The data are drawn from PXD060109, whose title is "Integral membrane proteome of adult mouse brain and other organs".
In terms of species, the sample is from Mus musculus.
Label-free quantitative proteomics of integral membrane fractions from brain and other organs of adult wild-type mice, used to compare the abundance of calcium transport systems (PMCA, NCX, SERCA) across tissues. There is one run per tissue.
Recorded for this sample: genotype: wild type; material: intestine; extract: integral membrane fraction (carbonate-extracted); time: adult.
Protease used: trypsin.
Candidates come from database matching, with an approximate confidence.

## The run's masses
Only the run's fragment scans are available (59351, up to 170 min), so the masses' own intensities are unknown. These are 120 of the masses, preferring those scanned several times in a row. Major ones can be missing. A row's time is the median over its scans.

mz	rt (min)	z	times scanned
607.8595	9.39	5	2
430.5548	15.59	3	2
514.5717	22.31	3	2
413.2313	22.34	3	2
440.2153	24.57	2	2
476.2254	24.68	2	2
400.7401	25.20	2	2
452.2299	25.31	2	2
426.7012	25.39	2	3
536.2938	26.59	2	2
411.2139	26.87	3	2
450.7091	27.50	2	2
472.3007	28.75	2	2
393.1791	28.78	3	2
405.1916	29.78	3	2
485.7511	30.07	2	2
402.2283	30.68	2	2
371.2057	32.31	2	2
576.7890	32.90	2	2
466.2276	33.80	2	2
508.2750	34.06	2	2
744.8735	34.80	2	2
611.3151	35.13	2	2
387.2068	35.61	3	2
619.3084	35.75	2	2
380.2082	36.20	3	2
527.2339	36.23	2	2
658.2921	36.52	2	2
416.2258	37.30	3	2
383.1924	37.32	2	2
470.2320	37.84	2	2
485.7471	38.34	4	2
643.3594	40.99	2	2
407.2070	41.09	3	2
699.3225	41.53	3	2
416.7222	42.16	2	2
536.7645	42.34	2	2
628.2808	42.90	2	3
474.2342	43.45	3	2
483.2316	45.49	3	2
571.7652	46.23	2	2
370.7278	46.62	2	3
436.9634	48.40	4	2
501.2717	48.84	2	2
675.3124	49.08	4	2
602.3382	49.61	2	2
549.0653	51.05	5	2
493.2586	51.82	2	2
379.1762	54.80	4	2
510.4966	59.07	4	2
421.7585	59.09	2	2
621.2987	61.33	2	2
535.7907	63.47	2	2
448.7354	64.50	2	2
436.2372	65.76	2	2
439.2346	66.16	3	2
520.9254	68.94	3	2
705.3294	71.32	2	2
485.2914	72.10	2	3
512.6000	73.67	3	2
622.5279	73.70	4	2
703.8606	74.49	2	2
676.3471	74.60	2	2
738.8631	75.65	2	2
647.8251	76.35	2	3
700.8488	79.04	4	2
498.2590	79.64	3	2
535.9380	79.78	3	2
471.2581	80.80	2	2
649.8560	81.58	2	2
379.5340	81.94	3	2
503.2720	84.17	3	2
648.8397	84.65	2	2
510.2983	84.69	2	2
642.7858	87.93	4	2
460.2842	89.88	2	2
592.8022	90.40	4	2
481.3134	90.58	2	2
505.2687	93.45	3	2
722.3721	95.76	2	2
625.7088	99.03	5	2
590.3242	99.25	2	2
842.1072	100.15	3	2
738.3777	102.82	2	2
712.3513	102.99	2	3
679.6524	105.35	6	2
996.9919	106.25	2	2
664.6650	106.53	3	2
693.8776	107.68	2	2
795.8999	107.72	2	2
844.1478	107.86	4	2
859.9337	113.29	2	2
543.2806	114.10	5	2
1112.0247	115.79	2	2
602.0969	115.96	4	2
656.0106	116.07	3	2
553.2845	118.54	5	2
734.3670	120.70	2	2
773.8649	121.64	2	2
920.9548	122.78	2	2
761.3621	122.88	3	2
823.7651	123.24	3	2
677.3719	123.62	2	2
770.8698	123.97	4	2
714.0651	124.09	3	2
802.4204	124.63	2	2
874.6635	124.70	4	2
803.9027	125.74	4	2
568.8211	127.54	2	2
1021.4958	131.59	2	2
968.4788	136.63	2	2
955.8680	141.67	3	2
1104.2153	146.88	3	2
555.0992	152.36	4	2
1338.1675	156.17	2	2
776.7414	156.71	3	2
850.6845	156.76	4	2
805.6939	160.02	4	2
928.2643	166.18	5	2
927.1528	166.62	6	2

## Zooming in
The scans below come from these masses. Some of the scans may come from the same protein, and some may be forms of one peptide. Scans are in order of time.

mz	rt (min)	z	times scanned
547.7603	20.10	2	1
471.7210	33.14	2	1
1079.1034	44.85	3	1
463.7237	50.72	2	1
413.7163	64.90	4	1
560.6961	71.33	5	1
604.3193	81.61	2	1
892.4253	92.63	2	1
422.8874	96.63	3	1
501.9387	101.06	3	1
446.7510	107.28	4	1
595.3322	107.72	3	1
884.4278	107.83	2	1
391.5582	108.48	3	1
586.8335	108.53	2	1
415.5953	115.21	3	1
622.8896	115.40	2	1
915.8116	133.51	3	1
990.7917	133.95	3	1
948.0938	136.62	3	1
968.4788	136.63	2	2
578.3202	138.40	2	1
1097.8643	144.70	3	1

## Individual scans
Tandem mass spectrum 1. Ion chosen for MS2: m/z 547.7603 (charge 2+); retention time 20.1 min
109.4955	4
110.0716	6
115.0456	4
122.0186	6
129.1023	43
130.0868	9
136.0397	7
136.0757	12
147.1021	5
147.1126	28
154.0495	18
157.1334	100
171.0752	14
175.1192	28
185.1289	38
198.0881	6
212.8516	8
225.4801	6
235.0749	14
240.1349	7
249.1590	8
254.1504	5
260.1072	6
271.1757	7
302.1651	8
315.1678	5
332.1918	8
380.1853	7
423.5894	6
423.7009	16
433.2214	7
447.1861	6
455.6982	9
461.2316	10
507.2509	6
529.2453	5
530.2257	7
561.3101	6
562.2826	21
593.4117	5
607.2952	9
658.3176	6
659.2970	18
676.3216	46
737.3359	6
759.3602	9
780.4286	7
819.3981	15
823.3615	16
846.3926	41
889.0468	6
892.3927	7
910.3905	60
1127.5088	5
Peaks accounted for: {"147.1126": "y1 +K", "332.1918": "y3 +NA", "461.2316": "y4 +E", "562.2826": "y5 +T", "676.3216": "y6 +N", "823.3615": "y7 +M[Oxidation]", "910.3905": "y8 +S", "455.6982": "y8++", "185.1289": "b2 +AL", "129.1023": "y1-H2O", "130.0868": "y1-NH3", "315.1678": "y3-NH3", "658.3176": "y6-H2O", "659.2970": "y6-NH3", "759.3602": "y7-CH4SO", "846.3926": "y8-CH4SO", "892.3927": "y8-H2O", "423.7009": "y8-CH4SO++", "447.1861": "y8-NH3++", "254.1504": "b3-H2O", "157.1334": "a2", "235.0749": "int. SM[Oxidation]"}
Possible identities:
1. ALSM[Oxidation]NTENAK: 99%

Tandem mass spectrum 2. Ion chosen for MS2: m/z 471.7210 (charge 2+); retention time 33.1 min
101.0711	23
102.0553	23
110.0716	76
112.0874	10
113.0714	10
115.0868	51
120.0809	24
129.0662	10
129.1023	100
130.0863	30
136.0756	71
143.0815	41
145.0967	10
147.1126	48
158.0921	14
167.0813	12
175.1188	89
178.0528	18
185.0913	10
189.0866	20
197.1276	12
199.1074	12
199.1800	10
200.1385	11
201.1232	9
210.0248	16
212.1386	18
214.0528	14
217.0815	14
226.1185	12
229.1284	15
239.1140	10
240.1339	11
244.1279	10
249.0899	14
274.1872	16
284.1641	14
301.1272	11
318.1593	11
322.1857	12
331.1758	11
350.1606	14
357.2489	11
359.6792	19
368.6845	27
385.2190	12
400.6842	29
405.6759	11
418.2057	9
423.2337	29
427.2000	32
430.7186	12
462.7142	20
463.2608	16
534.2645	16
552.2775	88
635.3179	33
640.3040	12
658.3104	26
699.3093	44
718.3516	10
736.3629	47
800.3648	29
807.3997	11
Peaks accounted for: {"175.1188": "y1 +R", "322.1857": "y2 +F", "423.2337": "y3 +T", "552.2775": "y4 +E", "699.3093": "y5 +M[Oxidation]", "350.1606": "y5++", "800.3648": "y6 +T", "400.6842": "y6++", "143.0815": "b2 +AA", "244.1279": "b3 +T", "158.0921": "y1-NH3", "534.2645": "y4-H2O", "635.3179": "y5-CH4SO", "318.1593": "y5-CH4SO++", "736.3629": "y6-CH4SO", "368.6845": "y6-CH4SO++", "807.3997": "y7-CH4SO", "427.2000": "y7-H2O++", "226.1185": "b3-H2O", "115.0868": "a2", "462.7142": "precursor-H2O++", "102.0553": "immonium E", "112.0874": "immonium R-NH3", "120.0809": "immonium F"}
Possible identities:
1. AATM[Oxidation]ETFR: 99%

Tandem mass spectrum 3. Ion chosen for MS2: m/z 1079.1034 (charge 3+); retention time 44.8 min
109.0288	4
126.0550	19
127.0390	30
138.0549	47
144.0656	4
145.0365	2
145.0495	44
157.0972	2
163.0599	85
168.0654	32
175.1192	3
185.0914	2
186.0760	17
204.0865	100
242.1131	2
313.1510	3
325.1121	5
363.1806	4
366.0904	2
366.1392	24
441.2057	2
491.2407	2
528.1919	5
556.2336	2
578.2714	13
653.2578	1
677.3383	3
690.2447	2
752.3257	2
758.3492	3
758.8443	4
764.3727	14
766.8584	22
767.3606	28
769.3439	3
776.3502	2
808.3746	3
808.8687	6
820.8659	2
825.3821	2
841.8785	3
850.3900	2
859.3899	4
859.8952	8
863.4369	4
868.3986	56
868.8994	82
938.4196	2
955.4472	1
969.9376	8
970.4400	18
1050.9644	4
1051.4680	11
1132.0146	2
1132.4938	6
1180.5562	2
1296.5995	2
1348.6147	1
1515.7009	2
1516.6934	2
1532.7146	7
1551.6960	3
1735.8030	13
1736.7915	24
Peaks accounted for: {"175.1192": "y1 +R", "363.1806": "y3 +GM", "491.2407": "y4 +Q", "578.2714": "y5 +S", "677.3383": "y6 +V", "764.3727": "y7 +S", "863.4369": "y8 +V", "1348.6147": "y13", "185.0914": "b2 +SP", "242.1131": "b3 +G", "313.1510": "b4 +A", "441.2057": "b5 +Q", "556.2336": "b6 +D", "769.3439": "b8 +NV", "955.4472": "b10 +SV", "653.2578": "b7-NH3", "752.3257": "b8-NH3", "938.4196": "b10-NH3", "157.0972": "a2", "138.0549": "HexNAc fragment", "144.0656": "HexNAc fragment", "168.0654": "HexNAc-2H2O", "186.0760": "HexNAc-H2O", "204.0865": "HexNAc", "366.1392": "HexHexNAc", "528.1919": "Hex2HexNAc", "766.8584": "Y0++", "868.3986": "Y1++", "969.9376": "Y2++", "1050.9644": "Y3++", "1532.7146": "Y0", "1735.8030": "Y1", "767.3606": "Y0++ isotope", "868.8994": "Y1++ isotope", "970.4400": "Y2++ isotope", "1736.7915": "Y1 isotope"}
Possible identities:
1. SPGAQDN[Glycan:HexNAc2Hex8]VSVSQGMR: 90%

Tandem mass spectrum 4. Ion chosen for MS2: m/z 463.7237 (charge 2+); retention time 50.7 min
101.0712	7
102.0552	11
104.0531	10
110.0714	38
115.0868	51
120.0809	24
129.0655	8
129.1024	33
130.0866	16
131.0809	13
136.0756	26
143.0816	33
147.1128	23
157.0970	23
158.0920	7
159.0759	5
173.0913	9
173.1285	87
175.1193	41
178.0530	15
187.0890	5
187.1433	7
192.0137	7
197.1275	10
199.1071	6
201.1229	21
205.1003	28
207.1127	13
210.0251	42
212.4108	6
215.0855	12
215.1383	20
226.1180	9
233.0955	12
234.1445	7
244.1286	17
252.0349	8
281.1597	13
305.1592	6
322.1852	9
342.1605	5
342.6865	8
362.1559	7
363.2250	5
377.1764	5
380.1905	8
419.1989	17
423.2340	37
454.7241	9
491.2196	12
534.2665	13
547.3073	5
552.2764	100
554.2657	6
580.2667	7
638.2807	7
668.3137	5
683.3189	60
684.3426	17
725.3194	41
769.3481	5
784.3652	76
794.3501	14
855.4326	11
Relative to scan 2, this peptide measures about 15.99 Da lighter. Shared peaks include scan 2's b2, b3, y1, y2, y3 and y4. Shifted by that mass, divided by the ion's charge: that scan's y5 to 683.3189, y5++ to 342.1605, y6 to 784.3652.
Peaks accounted for: {"175.1193": "y1 +R", "322.1852": "y2 +F", "423.2340": "y3 +T", "552.2764": "y4 +E", "683.3189": "y5 +M", "342.1605": "y5++", "784.3652": "y6 +T", "143.0816": "b2 +AA", "244.1286": "b3 +T", "158.0920": "y1-NH3", "305.1592": "y2-NH3", "534.2665": "y4-H2O", "419.1989": "y7-H2O++", "226.1180": "b3-H2O", "115.0868": "a2", "454.7241": "precursor-H2O++", "173.0913": "int. AT", "205.1003": "int. TM-CO", "215.0855": "int. TM-H2O", "233.0955": "int. TM", "102.0552": "immonium E", "104.0531": "immonium M", "120.0809": "immonium F"}
Possible identities:
1. AATMETFR: 99%

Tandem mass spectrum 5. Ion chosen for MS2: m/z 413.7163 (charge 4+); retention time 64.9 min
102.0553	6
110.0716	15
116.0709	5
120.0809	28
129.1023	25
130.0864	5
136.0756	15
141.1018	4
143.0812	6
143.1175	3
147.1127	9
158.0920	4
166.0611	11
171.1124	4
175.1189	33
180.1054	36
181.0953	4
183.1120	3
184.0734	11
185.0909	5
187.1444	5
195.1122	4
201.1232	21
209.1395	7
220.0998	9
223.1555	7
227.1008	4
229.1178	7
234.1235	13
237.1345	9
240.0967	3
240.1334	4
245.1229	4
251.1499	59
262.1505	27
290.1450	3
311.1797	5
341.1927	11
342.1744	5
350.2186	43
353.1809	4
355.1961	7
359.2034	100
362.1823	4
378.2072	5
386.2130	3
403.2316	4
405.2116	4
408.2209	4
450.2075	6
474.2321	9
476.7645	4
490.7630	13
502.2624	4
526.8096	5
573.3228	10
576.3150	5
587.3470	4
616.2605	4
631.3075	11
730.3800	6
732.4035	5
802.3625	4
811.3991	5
Peaks accounted for: {"175.1189": "y1 +R", "262.1505": "y2 +S", "359.2034": "y3 +P", "180.1054": "y3++", "474.2321": "y4 +D", "251.1499": "b2 +LH", "350.2186": "b3 +V", "576.3150": "b5 +PE", "490.7630": "b8++ +KFE", "158.0920": "y1-NH3", "245.1229": "y2-NH3", "341.1927": "y3-H2O", "342.1744": "y3-NH3", "223.1555": "a2", "185.0909": "int. PS", "209.1395": "int. HV-CO", "227.1008": "int. PE", "237.1345": "int. HV", "355.1961": "int. PEK", "405.2116": "int. EKF", "502.2624": "int. PEKF", "631.3075": "int. PEKFE", "102.0553": "immonium E", "110.0716": "immonium H", "120.0809": "immonium F"}
Possible identities:
1. LHVPEKFEPTDPSR: 99%

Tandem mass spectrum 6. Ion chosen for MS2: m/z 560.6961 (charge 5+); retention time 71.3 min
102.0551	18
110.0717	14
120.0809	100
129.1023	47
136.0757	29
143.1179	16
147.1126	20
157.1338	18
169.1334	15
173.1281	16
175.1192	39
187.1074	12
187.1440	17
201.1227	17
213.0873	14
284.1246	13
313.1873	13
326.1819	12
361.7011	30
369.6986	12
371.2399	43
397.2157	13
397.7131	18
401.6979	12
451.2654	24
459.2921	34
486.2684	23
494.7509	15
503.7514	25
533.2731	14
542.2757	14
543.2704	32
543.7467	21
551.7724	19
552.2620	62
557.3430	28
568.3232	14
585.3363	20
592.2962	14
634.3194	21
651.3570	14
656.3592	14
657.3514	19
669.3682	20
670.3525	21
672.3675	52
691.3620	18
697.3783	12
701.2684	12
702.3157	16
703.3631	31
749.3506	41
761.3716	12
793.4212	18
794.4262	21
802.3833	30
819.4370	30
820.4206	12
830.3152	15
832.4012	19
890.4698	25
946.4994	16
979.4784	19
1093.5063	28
Peaks accounted for: {"147.1126": "y1 +K", "459.2921": "y4 +PSK", "703.3631": "y6 +DE", "832.4012": "y7 +E", "979.4784": "y8 +F", "1093.5063": "y9 +N", "201.1227": "b2 +VT", "568.3232": "b5 +RPN", "669.3682": "b6 +T", "697.3783": "b13++", "129.1023": "y1-H2O", "651.3570": "b6-H2O", "326.1819": "b6-H2O++", "369.6986": "b7-H2O++", "173.1281": "a2", "313.1873": "int. PSK", "102.0551": "immonium E", "120.0809": "immonium F"}
Possible identities:
1. VTRPNTSPEKPVSVTINFEDEPSKK: 90%

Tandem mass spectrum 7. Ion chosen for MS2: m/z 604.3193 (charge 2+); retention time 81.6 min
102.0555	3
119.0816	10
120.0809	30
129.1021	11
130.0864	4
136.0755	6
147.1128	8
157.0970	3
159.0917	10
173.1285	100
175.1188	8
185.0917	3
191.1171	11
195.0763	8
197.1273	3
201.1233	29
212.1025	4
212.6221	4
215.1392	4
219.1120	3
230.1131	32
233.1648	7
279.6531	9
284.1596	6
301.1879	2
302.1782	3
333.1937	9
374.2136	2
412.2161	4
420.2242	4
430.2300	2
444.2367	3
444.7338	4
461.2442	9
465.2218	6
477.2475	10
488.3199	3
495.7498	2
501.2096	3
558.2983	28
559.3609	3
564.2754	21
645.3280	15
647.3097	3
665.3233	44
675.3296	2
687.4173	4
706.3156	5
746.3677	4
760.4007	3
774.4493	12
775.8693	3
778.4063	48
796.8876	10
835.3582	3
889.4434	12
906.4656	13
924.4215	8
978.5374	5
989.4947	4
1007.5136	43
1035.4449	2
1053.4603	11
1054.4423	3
Peaks accounted for: {"147.1128": "y1 +K", "333.1937": "y2 +W", "420.2242": "y3 +S", "477.2475": "y4 +G", "564.2754": "y5 +S", "665.3233": "y6 +T", "778.4063": "y7 +L", "906.4656": "y8 +Q", "1007.5136": "y9 +T", "201.1233": "b2 +SI", "430.2300": "b4 +TQ", "129.1021": "y1-H2O", "130.0864": "y1-NH3", "647.3097": "y6-H2O", "760.4007": "y7-H2O", "889.4434": "y8-NH3", "444.7338": "y8-H2O++", "989.4947": "y9-H2O", "495.7498": "y9-NH3++", "284.1596": "b3-H2O", "412.2161": "b4-H2O", "173.1285": "a2", "197.1273": "int. IT-H2O", "212.1025": "int. TQ-H2O", "215.1392": "int. IT", "230.1131": "int. TQ", "159.0917": "immonium W"}
Possible identities:
1. SITQLTSGSWK: 99%
Likely also present: ETGFSQASLLR/2 at m/z 604.82, with y1 175.1188, y4 488.3199, y6 687.4173, y7 774.4493, y9 978.5374

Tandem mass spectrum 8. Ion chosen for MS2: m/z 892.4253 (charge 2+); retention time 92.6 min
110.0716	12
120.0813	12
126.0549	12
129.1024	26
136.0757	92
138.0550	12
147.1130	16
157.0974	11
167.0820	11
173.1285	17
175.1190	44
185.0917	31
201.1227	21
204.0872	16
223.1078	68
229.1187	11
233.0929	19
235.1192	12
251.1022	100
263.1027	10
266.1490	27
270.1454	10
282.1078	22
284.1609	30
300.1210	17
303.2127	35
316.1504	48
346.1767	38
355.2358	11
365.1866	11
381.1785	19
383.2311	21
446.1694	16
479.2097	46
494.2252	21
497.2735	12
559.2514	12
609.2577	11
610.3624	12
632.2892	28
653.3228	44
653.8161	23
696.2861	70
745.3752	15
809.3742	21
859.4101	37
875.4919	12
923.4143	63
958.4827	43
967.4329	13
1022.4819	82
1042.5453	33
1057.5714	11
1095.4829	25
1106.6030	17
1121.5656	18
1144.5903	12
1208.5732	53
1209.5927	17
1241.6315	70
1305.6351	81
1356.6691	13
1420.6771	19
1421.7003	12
Peaks accounted for: {"147.1130": "y1 +K", "365.1866": "y3 +M[Oxidation]A", "494.2252": "y4 +E", "609.2577": "y5 +D", "696.2861": "y6 +S", "809.3742": "y7 +I", "923.4143": "y8 +N", "1022.4819": "y9 +V", "1121.5656": "y10 +V", "1208.5732": "y11 +S", "1305.6351": "y12 +P", "653.3228": "y12++", "1420.6771": "y13 +D", "251.1022": "b2 +YS", "479.2097": "b4 +ID", "129.1024": "y1-H2O", "201.1227": "y2-NH3", "632.2892": "y6-CH4SO", "745.3752": "y7-CH4SO", "859.4101": "y8-CH4SO", "958.4827": "y9-CH4SO", "1144.5903": "y11-CH4SO", "1241.6315": "y12-CH4SO", "1356.6691": "y13-CH4SO", "233.0929": "b2-H2O", "346.1767": "b3-H2O", "223.1078": "a2", "157.0974": "int. PS-CO", "167.0820": "int. PS-H2O", "185.0917": "int. PS", "229.1187": "int. ID", "266.1490": "int. PSV-H2O", "282.1078": "int. DPS-H2O", "284.1609": "int. PSV", "300.1210": "int. DPS", "316.1504": "int. SID", "383.2311": "int. PSVV", "497.2735": "int. PSVVN", "136.0757": "immonium Y"}
Possible identities:
1. YSIDPSVVNISDEM[Oxidation]AK: 99%

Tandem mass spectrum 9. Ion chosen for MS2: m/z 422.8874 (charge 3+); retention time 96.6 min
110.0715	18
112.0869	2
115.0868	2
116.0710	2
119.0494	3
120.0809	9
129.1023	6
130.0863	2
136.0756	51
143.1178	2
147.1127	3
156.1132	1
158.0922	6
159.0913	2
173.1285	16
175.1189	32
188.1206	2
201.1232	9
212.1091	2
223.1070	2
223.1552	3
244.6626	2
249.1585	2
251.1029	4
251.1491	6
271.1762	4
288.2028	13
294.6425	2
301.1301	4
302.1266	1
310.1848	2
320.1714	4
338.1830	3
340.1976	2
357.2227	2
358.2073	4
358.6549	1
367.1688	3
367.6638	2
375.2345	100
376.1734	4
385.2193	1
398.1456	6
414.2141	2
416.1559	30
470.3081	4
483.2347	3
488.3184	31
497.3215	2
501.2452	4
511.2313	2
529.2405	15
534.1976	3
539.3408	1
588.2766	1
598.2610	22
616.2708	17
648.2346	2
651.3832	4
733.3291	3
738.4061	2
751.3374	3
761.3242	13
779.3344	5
Peaks accounted for: {"175.1189": "y1 +R", "288.2028": "y2 +L", "375.2345": "y3 +S", "188.1206": "y3++", "488.3184": "y4 +L", "244.6626": "y4++", "651.3832": "y5 +Y", "738.4061": "y6 +S", "416.1559": "b3 +DYH", "529.2405": "b4 +L", "616.2708": "b5 +S", "779.3344": "b6 +Y", "158.0922": "y1-NH3", "271.1762": "y2-NH3", "357.2227": "y3-H2O", "358.2073": "y3-NH3", "470.3081": "y4-H2O", "398.1456": "b3-H2O", "511.2313": "b4-H2O", "598.2610": "b5-H2O", "761.3242": "b6-H2O", "251.1029": "a2", "501.2452": "a4", "588.2766": "a5", "751.3374": "a6", "173.1285": "int. LS-CO", "201.1232": "int. LS", "223.1552": "int. HL-CO", "251.1491": "int. HL", "301.1301": "int. YH", "320.1714": "int. HLS-H2O", "338.1830": "int. HLS", "414.2141": "int. YHL", "110.0715": "immonium H", "112.0869": "immonium R-NH3", "136.0756": "immonium Y"}
Possible identities:
1. DYHLSYLSLR: 99%

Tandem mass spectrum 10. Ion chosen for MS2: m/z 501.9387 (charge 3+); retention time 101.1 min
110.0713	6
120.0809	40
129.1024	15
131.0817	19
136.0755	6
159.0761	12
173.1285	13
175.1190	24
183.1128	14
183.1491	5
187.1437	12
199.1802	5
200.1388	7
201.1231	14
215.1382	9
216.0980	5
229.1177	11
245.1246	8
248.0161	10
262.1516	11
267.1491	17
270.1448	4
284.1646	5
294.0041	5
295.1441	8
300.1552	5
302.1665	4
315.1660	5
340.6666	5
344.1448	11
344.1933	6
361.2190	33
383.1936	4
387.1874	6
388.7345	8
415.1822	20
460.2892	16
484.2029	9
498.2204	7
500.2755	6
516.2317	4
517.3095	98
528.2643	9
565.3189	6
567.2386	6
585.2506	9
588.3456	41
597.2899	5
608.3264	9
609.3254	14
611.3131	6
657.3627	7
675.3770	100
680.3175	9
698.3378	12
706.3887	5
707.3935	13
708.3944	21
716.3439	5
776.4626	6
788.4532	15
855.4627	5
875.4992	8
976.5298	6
Peaks accounted for: {"175.1190": "y1 +R", "262.1516": "y2 +S", "361.2190": "y3 +V", "460.2892": "y4 +V", "517.3095": "y5 +G", "588.3456": "y6 +A", "675.3770": "y7 +S", "788.4532": "y8 +I", "875.4992": "y9 +S", "976.5298": "y10 +T", "229.1177": "b2 +LD", "344.1448": "b3 +D", "415.1822": "b4 +A", "528.2643": "b5 +L", "716.3439": "b7 +TS", "245.1246": "y2-NH3", "344.1933": "y3-NH3", "657.3627": "y7-H2O", "698.3378": "b7-H2O", "201.1231": "a2", "387.1874": "a4", "131.0817": "int. SA-CO", "159.0761": "int. SA", "187.1437": "int. LT-CO", "215.1382": "int. LT", "216.0980": "int. SAG", "300.1552": "int. DAL", "315.1660": "int. SAGV"}
Possible identities:
1. LDDALTSISAGVVSR: 99%

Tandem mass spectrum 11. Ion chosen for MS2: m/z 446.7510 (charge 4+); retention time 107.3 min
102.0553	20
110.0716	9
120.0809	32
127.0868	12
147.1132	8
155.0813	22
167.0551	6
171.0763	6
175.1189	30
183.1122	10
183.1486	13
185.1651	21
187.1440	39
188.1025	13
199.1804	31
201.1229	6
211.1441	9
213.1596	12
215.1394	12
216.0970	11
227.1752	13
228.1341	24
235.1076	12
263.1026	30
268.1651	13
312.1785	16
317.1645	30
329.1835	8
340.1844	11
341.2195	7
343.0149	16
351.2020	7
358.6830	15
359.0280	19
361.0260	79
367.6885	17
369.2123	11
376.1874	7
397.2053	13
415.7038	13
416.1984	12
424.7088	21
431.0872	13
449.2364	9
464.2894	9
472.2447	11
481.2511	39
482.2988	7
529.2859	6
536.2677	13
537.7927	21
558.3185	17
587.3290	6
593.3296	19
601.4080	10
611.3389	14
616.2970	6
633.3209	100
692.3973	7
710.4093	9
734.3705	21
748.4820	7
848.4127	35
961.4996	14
Peaks accounted for: {"175.1189": "y1 +R", "312.1785": "y2 +H", "449.2364": "y3 +H", "536.2677": "y4 +S", "633.3209": "y5 +P", "317.1645": "y5++", "734.3705": "y6 +T", "367.6885": "y6++", "848.4127": "y7 +N", "424.7088": "y7++", "961.4996": "y8 +L", "481.2511": "y8++", "537.7927": "y9++ +I", "587.3290": "y10++ +V", "215.1394": "b2 +TL", "369.2123": "b4 +GP", "482.2988": "b5 +L", "611.3389": "b6 +E", "710.4093": "b7 +V", "616.2970": "y5-NH3", "358.6830": "y6-H2O++", "415.7038": "y7-H2O++", "416.1984": "y7-NH3++", "472.2447": "y8-H2O++", "529.2859": "y9-NH3++", "351.2020": "b4-H2O", "464.2894": "b5-H2O", "593.3296": "b6-H2O", "692.3973": "b7-H2O", "187.1440": "a2", "341.2195": "a4", "127.0868": "int. GP-CO", "155.0813": "int. GP", "183.1486": "int. PL-CO", "185.1651": "int. VI-CO", "188.1025": "int. NT-CO", "199.1804": "int. IL-CO", "211.1441": "int. PL", "213.1596": "int. VI", "216.0970": "int. NT", "227.1752": "int. IL", "228.1341": "int. LN", "268.1651": "int. LGP", "329.1835": "int. LNT", "340.1844": "int. PLE", "397.2053": "int. GPLE", "102.0553": "immonium E", "110.0716": "immonium H"}
Possible identities:
1. TLGPLEVILNTPSHHR: 99%

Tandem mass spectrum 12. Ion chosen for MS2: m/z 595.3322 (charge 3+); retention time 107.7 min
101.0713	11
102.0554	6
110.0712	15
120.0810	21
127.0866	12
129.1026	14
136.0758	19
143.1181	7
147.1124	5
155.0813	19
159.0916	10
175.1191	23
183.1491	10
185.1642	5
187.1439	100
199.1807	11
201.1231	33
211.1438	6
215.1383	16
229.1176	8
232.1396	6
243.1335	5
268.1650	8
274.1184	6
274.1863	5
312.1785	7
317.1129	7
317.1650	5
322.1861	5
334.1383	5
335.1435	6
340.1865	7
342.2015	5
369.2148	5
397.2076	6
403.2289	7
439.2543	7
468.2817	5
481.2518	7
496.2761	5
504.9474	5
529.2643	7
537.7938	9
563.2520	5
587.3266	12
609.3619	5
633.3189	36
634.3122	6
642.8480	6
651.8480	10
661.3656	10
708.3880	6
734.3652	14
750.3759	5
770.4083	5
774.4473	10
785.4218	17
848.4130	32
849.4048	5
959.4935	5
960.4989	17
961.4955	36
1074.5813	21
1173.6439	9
Same neutral mass as scan 11, in a different charge state and at about the same time. Shared peaks include that scan's y5, y5++, y6, y7, y8, y8++, y9++ and y10++.
Peaks accounted for: {"175.1191": "y1 +R", "312.1785": "y2 +H", "633.3189": "y5 +PSH", "317.1650": "y5++", "734.3652": "y6 +T", "848.4130": "y7 +N", "961.4955": "y8 +L", "481.2518": "y8++", "1074.5813": "y9 +I", "537.7938": "y9++", "1173.6439": "y10 +V", "587.3266": "y10++", "651.8480": "y11++ +E", "708.3880": "y12++ +L", "504.9474": "y13+++ +P", "785.4218": "y14++ +G", "215.1383": "b2 +TL", "369.2148": "b4 +GP", "642.8480": "y11-H2O++", "187.1439": "a2", "127.0866": "int. GP-CO", "155.0813": "int. GP", "183.1491": "int. PL-CO", "201.1231": "int. EV-CO", "211.1438": "int. PL", "229.1176": "int. EV", "243.1335": "int. LE", "268.1650": "int. LGP", "340.1865": "int. PLE", "342.2015": "int. LEV", "397.2076": "int. GPLE", "439.2543": "int. PLEV", "102.0554": "immonium E", "110.0712": "immonium H"}
Possible identities:
1. TLGPLEVILNTPSHHR: 99%

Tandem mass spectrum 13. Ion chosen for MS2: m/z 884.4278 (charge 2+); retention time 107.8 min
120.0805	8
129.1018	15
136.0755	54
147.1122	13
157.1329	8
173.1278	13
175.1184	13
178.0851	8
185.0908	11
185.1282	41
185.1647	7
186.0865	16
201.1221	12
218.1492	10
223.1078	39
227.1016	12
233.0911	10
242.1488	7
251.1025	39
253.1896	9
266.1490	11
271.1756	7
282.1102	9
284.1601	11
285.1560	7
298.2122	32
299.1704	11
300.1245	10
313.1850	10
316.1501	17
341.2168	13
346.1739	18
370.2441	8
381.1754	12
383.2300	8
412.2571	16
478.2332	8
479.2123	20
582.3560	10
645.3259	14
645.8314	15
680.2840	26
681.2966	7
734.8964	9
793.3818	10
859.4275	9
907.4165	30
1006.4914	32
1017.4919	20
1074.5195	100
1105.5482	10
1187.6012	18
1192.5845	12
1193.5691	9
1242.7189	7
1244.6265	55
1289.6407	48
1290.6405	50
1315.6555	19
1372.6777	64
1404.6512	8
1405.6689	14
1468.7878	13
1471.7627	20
Compared with scan 8, this peptide measures about 15.99 Da lighter. The peaks in common include scan 8's b2, b4 and y1. Shifted by that mass: that scan's y4 to 478.2332, y6 to 680.2840, y7 to 793.3818, y8 to 907.4165, y9 to 1006.4914.
Peaks accounted for: {"147.1122": "y1 +K", "218.1492": "y2 +A", "478.2332": "y4 +EM", "680.2840": "y6 +SD", "793.3818": "y7 +I", "907.4165": "y8 +N", "1006.4914": "y9 +V", "1105.5482": "y10 +V", "1192.5845": "y11 +S", "1289.6407": "y12 +P", "645.3259": "y12++", "1404.6512": "y13 +D", "251.1025": "b2 +YS", "479.2123": "b4 +ID", "1290.6405": "b12", "129.1018": "y1-H2O", "201.1221": "y2-NH3", "233.0911": "b2-H2O", "346.1739": "b3-H2O", "223.1078": "a2", "266.1490": "int. PSV-H2O", "284.1601": "int. PSV", "313.1850": "int. VVN", "316.1501": "int. SID", "383.2300": "int. PSVV", "136.0755": "immonium Y", "645.8314": "y12++ isotope"}
Possible identities:
1. YSIDPSVVNISDEMAK: 99%

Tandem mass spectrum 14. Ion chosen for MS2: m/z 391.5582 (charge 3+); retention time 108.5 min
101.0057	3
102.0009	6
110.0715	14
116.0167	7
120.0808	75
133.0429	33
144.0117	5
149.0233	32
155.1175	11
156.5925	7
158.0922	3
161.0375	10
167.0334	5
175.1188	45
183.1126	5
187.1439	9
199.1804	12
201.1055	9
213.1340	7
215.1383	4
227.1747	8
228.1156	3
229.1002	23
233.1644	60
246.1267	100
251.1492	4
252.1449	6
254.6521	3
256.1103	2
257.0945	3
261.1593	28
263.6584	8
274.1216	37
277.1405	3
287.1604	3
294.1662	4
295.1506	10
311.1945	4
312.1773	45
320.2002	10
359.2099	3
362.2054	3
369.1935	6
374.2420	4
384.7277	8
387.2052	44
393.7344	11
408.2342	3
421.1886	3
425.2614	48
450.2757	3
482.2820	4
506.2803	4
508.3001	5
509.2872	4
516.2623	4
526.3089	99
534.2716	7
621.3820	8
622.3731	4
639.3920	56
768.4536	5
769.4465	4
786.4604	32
Peaks accounted for: {"175.1188": "y1 +R", "312.1773": "y2 +H", "156.5925": "y2++", "425.2614": "y3 +L", "213.1340": "y3++", "526.3089": "y4 +T", "263.6584": "y4++", "639.3920": "y5 +L", "320.2002": "y5++", "786.4604": "y6 +F", "393.7344": "y6++", "450.2757": "y7++ +L", "274.1216": "b2 +C[Carbamidomethyl]L", "387.2052": "b3 +L", "534.2716": "b4 +F", "158.0922": "y1-NH3", "294.1662": "y2-H2O", "295.1506": "y2-NH3", "408.2342": "y3-NH3", "508.3001": "y4-H2O", "509.2872": "y4-NH3", "254.6521": "y4-H2O++", "621.3820": "y5-H2O", "311.1945": "y5-H2O++", "768.4536": "y6-H2O", "384.7277": "y6-H2O++", "256.1103": "b2-H2O", "369.1935": "b3-H2O", "516.2623": "b4-H2O", "133.0429": "a1", "246.1267": "a2", "359.2099": "a3", "506.2803": "a4", "187.1439": "int. LT-CO", "199.1804": "int. LL-CO", "215.1383": "int. LT", "227.1747": "int. LL", "233.1644": "int. LF-CO", "251.1492": "int. LH", "261.1593": "int. LF", "362.2054": "int. FLT", "374.2420": "int. LLF", "110.0715": "immonium H", "120.0808": "immonium F"}
Possible identities:
1. C[Carbamidomethyl]LLFLTLHR: 99%

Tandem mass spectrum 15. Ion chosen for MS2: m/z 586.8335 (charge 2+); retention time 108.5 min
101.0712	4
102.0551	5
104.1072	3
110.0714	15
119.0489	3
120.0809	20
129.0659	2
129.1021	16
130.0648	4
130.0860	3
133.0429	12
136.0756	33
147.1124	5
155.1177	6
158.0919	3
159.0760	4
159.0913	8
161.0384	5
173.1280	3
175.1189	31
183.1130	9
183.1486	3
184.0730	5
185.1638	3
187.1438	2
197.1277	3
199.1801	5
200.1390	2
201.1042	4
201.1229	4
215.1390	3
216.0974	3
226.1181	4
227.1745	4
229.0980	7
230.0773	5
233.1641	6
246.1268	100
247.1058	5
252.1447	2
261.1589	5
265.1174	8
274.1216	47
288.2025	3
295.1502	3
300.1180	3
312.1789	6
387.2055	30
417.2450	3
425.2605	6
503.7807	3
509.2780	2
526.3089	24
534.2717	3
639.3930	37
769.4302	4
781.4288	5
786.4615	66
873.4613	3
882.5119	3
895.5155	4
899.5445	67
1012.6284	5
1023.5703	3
Same neutral mass as scan 14, in a different charge state and at about the same time. The peaks in common include that scan's b3, b4, y1, y2, y3, y4, y5 and y6.
Peaks accounted for: {"175.1189": "y1 +R", "312.1789": "y2 +H", "425.2605": "y3 +L", "526.3089": "y4 +T", "639.3930": "y5 +L", "786.4615": "y6 +F", "899.5445": "y7 +L", "1012.6284": "y8 +L", "274.1216": "b2 +C[Carbamidomethyl]L", "387.2055": "b3 +L", "534.2717": "b4 +F", "158.0919": "y1-NH3", "295.1502": "y2-NH3", "509.2780": "y4-NH3", "769.4302": "y6-NH3", "882.5119": "y7-NH3", "133.0429": "a1", "246.1268": "a2", "187.1438": "int. LT-CO", "197.1277": "int. LT-H2O", "199.1801": "int. LL-CO", "215.1390": "int. LT", "227.1745": "int. LL", "233.1641": "int. LF-CO", "261.1589": "int. LF", "110.0714": "immonium H", "120.0809": "immonium F"}
Possible identities:
1. C[Carbamidomethyl]LLFLTLHR: 99%

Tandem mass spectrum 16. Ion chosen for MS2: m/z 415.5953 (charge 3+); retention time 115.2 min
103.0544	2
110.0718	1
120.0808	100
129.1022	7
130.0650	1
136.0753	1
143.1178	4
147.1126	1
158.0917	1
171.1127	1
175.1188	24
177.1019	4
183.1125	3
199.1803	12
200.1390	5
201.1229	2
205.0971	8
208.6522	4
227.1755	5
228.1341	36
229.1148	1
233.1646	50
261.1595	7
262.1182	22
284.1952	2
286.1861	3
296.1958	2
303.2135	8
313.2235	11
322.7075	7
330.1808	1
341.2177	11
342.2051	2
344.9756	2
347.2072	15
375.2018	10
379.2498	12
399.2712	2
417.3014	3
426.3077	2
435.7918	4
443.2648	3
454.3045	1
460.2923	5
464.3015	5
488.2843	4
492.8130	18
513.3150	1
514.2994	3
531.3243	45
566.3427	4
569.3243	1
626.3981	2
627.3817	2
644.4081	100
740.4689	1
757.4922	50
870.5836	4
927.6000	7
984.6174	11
Peaks accounted for: {"175.1188": "y1 +R", "303.2135": "y2 +K", "208.6522": "y3++ +I", "531.3243": "y4 +D", "644.4081": "y5 +L", "322.7075": "y5++", "757.4922": "y6 +I", "379.2498": "y6++", "870.5836": "y7 +L", "435.7918": "y7++", "927.6000": "y8 +G", "464.3015": "y8++", "984.6174": "y9 +G", "492.8130": "y9++", "566.3427": "y10++ +F", "261.1595": "b2 +LF", "375.2018": "b4 +GG", "488.2843": "b5 +L", "158.0917": "y1-NH3", "286.1861": "y2-NH3", "399.2712": "y3-NH3", "200.1390": "y3-NH3++", "513.3150": "y4-H2O", "514.2994": "y4-NH3", "626.3981": "y5-H2O", "627.3817": "y5-NH3", "740.4689": "y6-NH3", "233.1646": "a2", "347.2072": "a4", "460.2923": "a5", "143.1178": "int. GL-CO", "171.1127": "int. GL", "177.1019": "int. FG-CO", "199.1803": "int. LI-CO", "205.0971": "int. FG", "227.1755": "int. LI", "228.1341": "int. GGL", "262.1182": "int. FGG", "284.1952": "int. GLI", "341.2177": "int. GGLI", "120.0808": "immonium F"}
Possible identities:
1. LFGGLILDIKR: 85%
2. IFGGLILDIKR: 15%

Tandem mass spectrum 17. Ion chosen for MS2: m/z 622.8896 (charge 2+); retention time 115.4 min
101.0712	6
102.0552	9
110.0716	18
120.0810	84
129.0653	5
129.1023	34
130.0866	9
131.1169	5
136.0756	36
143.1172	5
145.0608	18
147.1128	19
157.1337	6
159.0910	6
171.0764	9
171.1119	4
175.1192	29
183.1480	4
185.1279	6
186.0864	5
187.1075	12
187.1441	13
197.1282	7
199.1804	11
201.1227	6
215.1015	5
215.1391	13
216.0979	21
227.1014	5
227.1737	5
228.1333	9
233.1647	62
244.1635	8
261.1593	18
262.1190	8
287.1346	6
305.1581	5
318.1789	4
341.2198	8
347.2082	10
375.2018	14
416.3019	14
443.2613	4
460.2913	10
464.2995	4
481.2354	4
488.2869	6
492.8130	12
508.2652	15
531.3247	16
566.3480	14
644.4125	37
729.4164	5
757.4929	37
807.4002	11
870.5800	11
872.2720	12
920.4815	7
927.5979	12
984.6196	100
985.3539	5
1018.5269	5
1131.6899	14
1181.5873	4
Same neutral mass as scan 16, in a different charge state and at about the same time. The peaks in common include that scan's y5, y6, y7, y8, y8++, y9, y9++ and y10++.
Peaks accounted for: {"175.1192": "y1 +R", "416.3019": "y3 +IK", "531.3247": "y4 +D", "644.4125": "y5 +L", "757.4929": "y6 +I", "870.5800": "y7 +L", "927.5979": "y8 +G", "464.2995": "y8++", "984.6196": "y9 +G", "492.8130": "y9++", "1131.6899": "y10 +F", "566.3480": "y10++", "261.1593": "b2 +LF", "318.1789": "b3 +G", "375.2018": "b4 +G", "488.2869": "b5 +L", "233.1647": "a2", "347.2082": "a4", "460.2913": "a5", "143.1172": "int. GL-CO", "171.1119": "int. GL", "199.1804": "int. LI-CO", "227.1737": "int. LI", "228.1333": "int. GGL", "262.1190": "int. FGG", "341.2198": "int. GGLI", "120.0810": "immonium F"}
Possible identities:
1. LFGGLILDIKR: 85%
2. IFGGLILDIKR: 15%

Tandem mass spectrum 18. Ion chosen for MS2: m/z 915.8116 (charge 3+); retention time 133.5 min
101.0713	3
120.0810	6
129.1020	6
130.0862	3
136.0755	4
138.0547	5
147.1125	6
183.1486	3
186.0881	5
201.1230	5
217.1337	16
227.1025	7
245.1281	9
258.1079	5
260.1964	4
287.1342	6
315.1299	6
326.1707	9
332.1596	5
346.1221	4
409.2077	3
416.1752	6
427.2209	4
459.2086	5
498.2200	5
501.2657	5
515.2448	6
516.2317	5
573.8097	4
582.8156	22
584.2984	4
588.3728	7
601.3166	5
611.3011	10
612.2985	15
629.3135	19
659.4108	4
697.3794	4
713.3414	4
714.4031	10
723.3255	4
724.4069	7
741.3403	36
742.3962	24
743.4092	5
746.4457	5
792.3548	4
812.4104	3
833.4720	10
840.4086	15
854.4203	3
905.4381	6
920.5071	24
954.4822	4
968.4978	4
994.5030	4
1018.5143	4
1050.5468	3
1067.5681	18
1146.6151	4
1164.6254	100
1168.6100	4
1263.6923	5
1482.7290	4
Peaks accounted for: {"147.1125": "y1 +K", "260.1964": "y2 +L", "588.3728": "y5 +SQL", "659.4108": "y6 +A", "746.4457": "y7 +S", "833.4720": "y8 +S", "920.5071": "y9 +S", "1164.6254": "y11 +PF", "582.8156": "y11++", "1263.6923": "y12 +V", "629.3135": "b6", "742.3962": "b7 +I", "968.4978": "b9 +PE", "1067.5681": "b10 +V", "1168.6100": "b11 +T", "1482.7290": "b14 +GQE", "129.1020": "y1-H2O", "130.0862": "y1-NH3", "1050.5468": "y10-NH3", "1146.6151": "y11-H2O", "573.8097": "y11-H2O++", "611.3011": "b6-H2O", "601.3166": "a6", "714.4031": "a7", "186.0881": "int. GQ", "201.1230": "int. LS", "217.1337": "int. PF-CO", "227.1025": "int. PE", "245.1281": "int. PF", "258.1079": "int. QE", "287.1342": "int. TGQ", "315.1299": "int. GQE", "326.1707": "int. PEV", "332.1596": "int. PFS", "346.1221": "int. SEE", "416.1752": "int. TGQE", "427.2209": "int. PEVT", "459.2086": "int. LSEE", "612.2985": "int. PEVTGQ", "101.0713": "immonium Q", "120.0810": "immonium F"}
Possible identities:
1. LGLSEEIPEVTGQEVPFSSSASQLLK: 99%

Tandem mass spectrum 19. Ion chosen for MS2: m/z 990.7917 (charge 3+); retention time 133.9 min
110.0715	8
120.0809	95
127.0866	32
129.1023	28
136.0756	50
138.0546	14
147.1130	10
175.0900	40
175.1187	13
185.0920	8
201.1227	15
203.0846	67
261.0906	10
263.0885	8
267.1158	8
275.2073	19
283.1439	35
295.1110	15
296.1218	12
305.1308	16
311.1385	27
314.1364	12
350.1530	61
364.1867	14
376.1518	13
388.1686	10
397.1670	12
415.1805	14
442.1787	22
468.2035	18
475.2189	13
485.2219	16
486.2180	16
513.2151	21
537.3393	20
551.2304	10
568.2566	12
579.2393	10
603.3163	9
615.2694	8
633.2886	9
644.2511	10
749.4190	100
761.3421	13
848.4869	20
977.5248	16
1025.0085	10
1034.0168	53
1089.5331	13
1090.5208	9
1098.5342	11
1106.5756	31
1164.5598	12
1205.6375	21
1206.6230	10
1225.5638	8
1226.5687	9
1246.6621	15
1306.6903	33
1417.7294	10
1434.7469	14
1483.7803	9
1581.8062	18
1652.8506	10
Peaks accounted for: {"147.1130": "y1 +K", "275.2073": "y2 +K", "537.3393": "y4 +YV", "749.4190": "y6 +PD", "848.4869": "y7 +V", "977.5248": "y8 +E", "1106.5756": "y9 +E", "1205.6375": "y10 +V", "603.3163": "y10++", "1306.6903": "y11 +T", "1434.7469": "y12 +Q", "1581.8062": "y13 +F", "1652.8506": "y14 +A", "1034.0168": "y18++", "1098.5342": "y19++ +E", "203.0846": "b2 +AM", "350.1530": "b3 +F", "513.2151": "b4 +Y", "644.2511": "b5 +M", "129.1023": "y1-H2O", "1089.5331": "y9-NH3", "1417.7294": "y12-NH3", "1025.0085": "y18-H2O++", "175.0900": "a2", "485.2219": "a4", "185.0920": "int. PS", "201.1227": "int. TV", "261.0906": "int. ME", "263.0885": "int. MM", "267.1158": "int. YM-CO", "283.1439": "int. FY-CO", "295.1110": "int. YM", "296.1218": "int. EPS-H2O", "311.1385": "int. FY", "314.1364": "int. EPS", "376.1518": "int. PDY", "415.1805": "int. PSET", "442.1787": "int. MFY", "475.2189": "int. VPDY", "486.2180": "int. PSETA", "633.2886": "int. PSETAF", "120.0809": "immonium F", "136.0756": "immonium Y"}
Possible identities:
1. AMFYMMEPSETAFQTVEEVPDYVKK: 99%

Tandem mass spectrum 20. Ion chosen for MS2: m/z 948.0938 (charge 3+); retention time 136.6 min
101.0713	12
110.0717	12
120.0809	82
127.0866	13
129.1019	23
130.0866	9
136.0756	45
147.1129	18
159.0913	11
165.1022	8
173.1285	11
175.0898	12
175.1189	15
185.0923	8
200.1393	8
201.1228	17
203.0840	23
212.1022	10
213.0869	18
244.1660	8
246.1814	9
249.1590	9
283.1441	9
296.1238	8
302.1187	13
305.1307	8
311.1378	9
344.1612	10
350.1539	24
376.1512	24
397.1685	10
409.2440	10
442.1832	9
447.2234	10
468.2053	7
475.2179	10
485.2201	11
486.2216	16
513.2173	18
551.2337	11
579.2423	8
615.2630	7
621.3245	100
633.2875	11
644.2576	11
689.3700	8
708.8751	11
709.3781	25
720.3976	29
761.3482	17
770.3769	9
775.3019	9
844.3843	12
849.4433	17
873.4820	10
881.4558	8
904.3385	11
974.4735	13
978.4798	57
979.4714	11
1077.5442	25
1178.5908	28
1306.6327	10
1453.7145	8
Relative to scan 19, this peptide measures about 128.09 Da lighter. Recurring here: scan 19's b2, b3, b4, b5 and y1. Moved by the same mass: scan 19's y4 to 409.2440 (y3 here), y6 to 621.3245 (y5 here), y7 to 720.3976 (y6 here), y8 to 849.4433 (y7 here), y9 to 978.4798 (y8 here).
Peaks accounted for: {"147.1129": "y1 +K", "246.1814": "y2 +V", "409.2440": "y3 +Y", "621.3245": "y5 +PD", "720.3976": "y6 +V", "849.4433": "y7 +E", "978.4798": "y8 +E", "1077.5442": "y9 +V", "1178.5908": "y10 +T", "1306.6327": "y11 +Q", "1453.7145": "y12 +F", "203.0840": "b2 +AM", "350.1539": "b3 +F", "513.2173": "b4 +Y", "644.2576": "b5 +M", "775.3019": "b6 +M", "904.3385": "b7 +E", "129.1019": "y1-H2O", "130.0866": "y1-NH3", "175.0898": "a2", "485.2201": "a4", "173.1285": "int. TV-CO", "185.0923": "int. PS", "201.1228": "int. TV", "213.0869": "int. PD", "283.1441": "int. FY-CO", "311.1378": "int. FY", "376.1512": "int. PDY", "442.1832": "int. MFY", "475.2179": "int. VPDY", "486.2216": "int. PSETA", "633.2875": "int. PSETAF", "101.0713": "immonium Q", "120.0809": "immonium F", "136.0756": "immonium Y"}
Possible identities:
1. AMFYMMEPSETAFQTVEEVPDYVK: 99%

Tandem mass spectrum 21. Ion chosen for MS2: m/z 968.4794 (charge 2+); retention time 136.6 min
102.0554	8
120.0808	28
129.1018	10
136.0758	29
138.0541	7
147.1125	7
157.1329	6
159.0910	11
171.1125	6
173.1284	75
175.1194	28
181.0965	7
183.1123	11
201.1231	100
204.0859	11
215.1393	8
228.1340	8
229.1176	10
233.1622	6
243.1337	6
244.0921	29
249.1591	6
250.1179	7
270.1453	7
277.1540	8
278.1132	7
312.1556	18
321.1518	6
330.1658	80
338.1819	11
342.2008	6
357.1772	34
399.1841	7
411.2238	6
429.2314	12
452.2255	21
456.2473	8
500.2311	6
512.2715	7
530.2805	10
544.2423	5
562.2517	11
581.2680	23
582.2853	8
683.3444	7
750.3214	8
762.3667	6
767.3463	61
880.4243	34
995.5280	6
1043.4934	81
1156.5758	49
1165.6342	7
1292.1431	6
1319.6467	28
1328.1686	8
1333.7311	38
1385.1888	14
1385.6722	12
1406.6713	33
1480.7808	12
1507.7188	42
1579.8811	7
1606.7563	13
Peaks accounted for: {"175.1194": "y1 +R", "338.1819": "y2 +Y", "452.2255": "y3 +N", "581.2680": "y4 +E", "767.3463": "y5 +W", "880.4243": "y6 +I", "1043.4934": "y7 +Y", "1156.5758": "y8 +I", "1319.6467": "y9 +Y", "1406.6713": "y10 +S", "1507.7188": "y11 +T", "201.1231": "b2 +SL", "330.1658": "b3 +E", "429.2314": "b4 +V", "530.2805": "b5 +T", "321.1518": "y2-NH3", "750.3214": "y5-NH3", "183.1123": "b2-H2O", "312.1556": "b3-H2O", "411.2238": "b4-H2O", "512.2715": "b5-H2O", "762.3667": "b7-H2O", "173.1284": "a2", "215.1393": "int. LE-CO", "229.1176": "int. EV", "243.1337": "int. LE", "244.0921": "int. EN", "249.1591": "int. YI-CO", "250.1179": "int. NY-CO", "277.1540": "int. YI", "278.1132": "int. NY", "342.2008": "int. LEV", "102.0554": "immonium E", "136.0758": "immonium Y", "159.0910": "immonium W"}
Possible identities:
1. SLEVTSYIYIWENYR: 99%

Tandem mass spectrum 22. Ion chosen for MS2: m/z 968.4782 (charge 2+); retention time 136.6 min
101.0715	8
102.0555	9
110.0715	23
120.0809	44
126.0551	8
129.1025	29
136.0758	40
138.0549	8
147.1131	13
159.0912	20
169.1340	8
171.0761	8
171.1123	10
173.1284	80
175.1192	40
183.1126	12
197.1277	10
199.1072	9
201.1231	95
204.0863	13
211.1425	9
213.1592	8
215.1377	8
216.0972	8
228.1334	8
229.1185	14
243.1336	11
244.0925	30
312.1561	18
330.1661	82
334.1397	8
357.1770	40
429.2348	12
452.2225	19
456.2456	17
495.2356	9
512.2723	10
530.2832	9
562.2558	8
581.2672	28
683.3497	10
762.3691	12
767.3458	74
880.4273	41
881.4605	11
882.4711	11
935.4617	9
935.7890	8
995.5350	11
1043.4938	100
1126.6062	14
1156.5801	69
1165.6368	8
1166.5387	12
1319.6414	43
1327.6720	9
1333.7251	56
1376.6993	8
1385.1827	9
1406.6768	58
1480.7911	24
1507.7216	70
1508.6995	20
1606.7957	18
Same precursor as scan 21 and at about the same time. Shared peaks include scan 21's y4, y5, y6, y7, y8, y9, y10 and y11.
Peaks accounted for: {"175.1192": "y1 +R", "452.2225": "y3 +NY", "581.2672": "y4 +E", "767.3458": "y5 +W", "880.4273": "y6 +I", "1043.4938": "y7 +Y", "1156.5801": "y8 +I", "1319.6414": "y9 +Y", "1406.6768": "y10 +S", "1507.7216": "y11 +T", "1606.7957": "y12 +V", "201.1231": "b2 +SL", "330.1661": "b3 +E", "429.2348": "b4 +V", "530.2832": "b5 +T", "183.1126": "b2-H2O", "312.1561": "b3-H2O", "512.2723": "b5-H2O", "762.3691": "b7-H2O", "173.1284": "a2", "215.1377": "int. LE-CO", "216.0972": "int. EN-CO", "229.1185": "int. EV", "243.1336": "int. LE", "244.0925": "int. EN", "102.0555": "immonium E", "136.0758": "immonium Y", "159.0912": "immonium W"}
Possible identities:
1. SLEVTSYIYIWENYR: 99%

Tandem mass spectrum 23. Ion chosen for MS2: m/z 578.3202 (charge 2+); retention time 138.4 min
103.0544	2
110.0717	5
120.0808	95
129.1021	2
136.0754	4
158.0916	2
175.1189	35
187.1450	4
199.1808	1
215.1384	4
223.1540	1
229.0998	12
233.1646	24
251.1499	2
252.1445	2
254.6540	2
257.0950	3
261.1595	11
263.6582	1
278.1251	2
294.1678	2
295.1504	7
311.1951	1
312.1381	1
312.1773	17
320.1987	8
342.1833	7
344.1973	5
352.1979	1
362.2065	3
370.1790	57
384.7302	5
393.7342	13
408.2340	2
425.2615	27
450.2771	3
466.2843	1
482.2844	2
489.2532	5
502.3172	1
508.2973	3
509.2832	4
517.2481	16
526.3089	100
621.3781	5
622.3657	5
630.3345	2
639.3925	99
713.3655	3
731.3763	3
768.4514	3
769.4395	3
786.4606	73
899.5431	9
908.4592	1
Compared with scan 15, this peptide measures about 17.03 Da lighter. Shared peaks include that scan's y1, y2, y3, y4, y5, y6 and y7. Moved by the same mass: that scan's b2 to 257.0950, b3 to 370.1790, b4 to 517.2481.
Peaks accounted for: {"175.1189": "y1 +R", "312.1773": "y2 +H", "425.2615": "y3 +L", "526.3089": "y4 +T", "263.6582": "y4++", "639.3925": "y5 +L", "320.1987": "y5++", "786.4606": "y6 +F", "393.7342": "y6++", "899.5431": "y7 +L", "450.2771": "y7++", "257.0950": "b2 +C[Pyro-carbamidomethyl]L", "370.1790": "b3 +L", "517.2481": "b4 +F", "630.3345": "b5 +L", "731.3763": "b6 +T", "158.0916": "y1-NH3", "294.1678": "y2-H2O", "295.1504": "y2-NH3", "408.2340": "y3-NH3", "508.2973": "y4-H2O", "509.2832": "y4-NH3", "254.6540": "y4-H2O++", "621.3781": "y5-H2O", "622.3657": "y5-NH3", "311.1951": "y5-H2O++", "768.4514": "y6-H2O", "769.4395": "y6-NH3", "384.7302": "y6-H2O++", "713.3655": "b6-H2O", "229.0998": "a2", "342.1833": "a3", "489.2532": "a4", "187.1450": "int. LT-CO", "215.1384": "int. LT", "223.1540": "int. LH-CO", "233.1646": "int. LF-CO", "251.1499": "int. LH", "261.1595": "int. LF", "344.1973": "int. FLT-H2O", "352.1979": "int. TLH", "362.2065": "int. FLT", "110.0717": "immonium H", "120.0808": "immonium F"}
Possible identities:
1. C[Pyro-carbamidomethyl]LLFLTLHR: 75%

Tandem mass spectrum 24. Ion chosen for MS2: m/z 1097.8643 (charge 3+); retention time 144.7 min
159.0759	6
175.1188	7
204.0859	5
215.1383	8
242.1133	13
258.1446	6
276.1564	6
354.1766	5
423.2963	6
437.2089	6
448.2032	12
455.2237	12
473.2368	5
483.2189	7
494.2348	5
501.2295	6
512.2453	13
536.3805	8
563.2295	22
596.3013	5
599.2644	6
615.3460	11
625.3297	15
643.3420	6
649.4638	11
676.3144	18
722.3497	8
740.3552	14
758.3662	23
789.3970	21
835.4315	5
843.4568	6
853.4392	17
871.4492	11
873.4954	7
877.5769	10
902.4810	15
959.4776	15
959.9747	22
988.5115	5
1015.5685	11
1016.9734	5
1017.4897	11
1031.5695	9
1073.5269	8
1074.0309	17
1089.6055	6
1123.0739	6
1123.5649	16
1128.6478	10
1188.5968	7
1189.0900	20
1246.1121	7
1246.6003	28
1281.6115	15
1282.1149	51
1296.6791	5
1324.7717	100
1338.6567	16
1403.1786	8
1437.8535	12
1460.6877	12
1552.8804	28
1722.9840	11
Peaks accounted for: {"175.1188": "y1 +R", "873.4954": "y7", "988.5115": "y8 +D", "959.4776": "y17++", "1016.9734": "y18++ +D", "1073.5269": "y19++ +L", "1123.0739": "y20++ +V", "1188.5968": "y21++ +M", "1246.1121": "y22++ +D", "1281.6115": "y23++ +A", "159.0759": "b2 +AS", "242.1133": "b3-H2O", "599.2644": "b6-H2O", "959.9747": "y17++ isotope", "1074.0309": "y19++ isotope"}
Possible identities:
1. ASTLDEIADMVLDNMIASGQLDDSIRENVR: 90%
Likely also present: TGVGGTGIDIPVLLLLIDGDEK/2 at m/z 1098.11, with b3 258.1446, y2 276.1564, y4 448.2032, b6 473.2368, y5 563.2295, b8 643.3420, y6 676.3144, b9 758.3662, y7 789.3970, b10 871.4492, y8 902.4810, y9 1015.5685, y10 1128.6478, y12 1324.7717, y13 1437.8535, y14 1552.8804, y16 1722.9840

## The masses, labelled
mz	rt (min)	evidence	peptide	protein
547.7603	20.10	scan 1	ALSM[Oxidation]NTENAK	Slc4a7
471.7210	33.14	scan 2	AATM[Oxidation]ETFR	Agmo
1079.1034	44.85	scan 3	SPGAQDN[Glycan:HexNAc2Hex8]VSVSQGMR	Agmo
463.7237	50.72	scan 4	AATMETFR	Agmo
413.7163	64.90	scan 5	LHVPEKFEPTDPSR	Slc4a7
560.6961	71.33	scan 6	VTRPNTSPEKPVSVTINFEDEPSKK	Slc4a7
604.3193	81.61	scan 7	SITQLTSGSWK	Agmo
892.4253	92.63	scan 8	YSIDPSVVNISDEM[Oxidation]AK	Slc4a7
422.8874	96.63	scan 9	DYHLSYLSLR	Slc4a7
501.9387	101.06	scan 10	LDDALTSISAGVVSR	Agmo
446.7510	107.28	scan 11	TLGPLEVILNTPSHHR	Agmo
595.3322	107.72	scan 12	TLGPLEVILNTPSHHR	Agmo
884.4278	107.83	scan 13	YSIDPSVVNISDEMAK	Slc4a7
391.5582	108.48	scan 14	C[Carbamidomethyl]LLFLTLHR	Agmo
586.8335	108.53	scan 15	C[Carbamidomethyl]LLFLTLHR	Agmo
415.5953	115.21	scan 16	LFGGLILDIKR	Slc4a7 (or a close relative)
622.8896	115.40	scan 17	LFGGLILDIKR	Slc4a7 (or a close relative)
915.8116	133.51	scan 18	LGLSEEIPEVTGQEVPFSSSASQLLK	Agmo
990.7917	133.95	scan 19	AMFYMMEPSETAFQTVEEVPDYVKK	Agmo
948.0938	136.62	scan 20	AMFYMMEPSETAFQTVEEVPDYVK	Agmo
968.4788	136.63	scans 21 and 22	SLEVTSYIYIWENYR	Agmo
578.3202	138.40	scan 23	C[Pyro-carbamidomethyl]LLFLTLHR (uncertain)	Agmo, if the peptide is right
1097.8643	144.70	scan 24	ASTLDEIADMVLDNMIASGQLDDSIRENVR	Slc4a7

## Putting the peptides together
- Scans 1, 5, 6, 8, 9, 13, 16, 17 and 24: 7 peptides of Sodium bicarbonate cotransporter 3 (Slc4a7, Q8BTY2). These scans cover residues 185-214, 449-459, 552-561, 753-766, 971-986 and 992-1026 of its 1034 residues. 1 of the peptides could also come from a close relative.
- Scans 2, 3, 4, 7, 10, 11, 12, 14, 15, 18, 19, 20, 21 and 22: 10 peptides of Alkylglycerol monooxygenase (Agmo, Q8BS35). These scans cover residues 3-42, 69-83, 91-105, 207-222, 311-336, 389-405 and 435-445 of its 447 residues. Scan 23 may belong here too.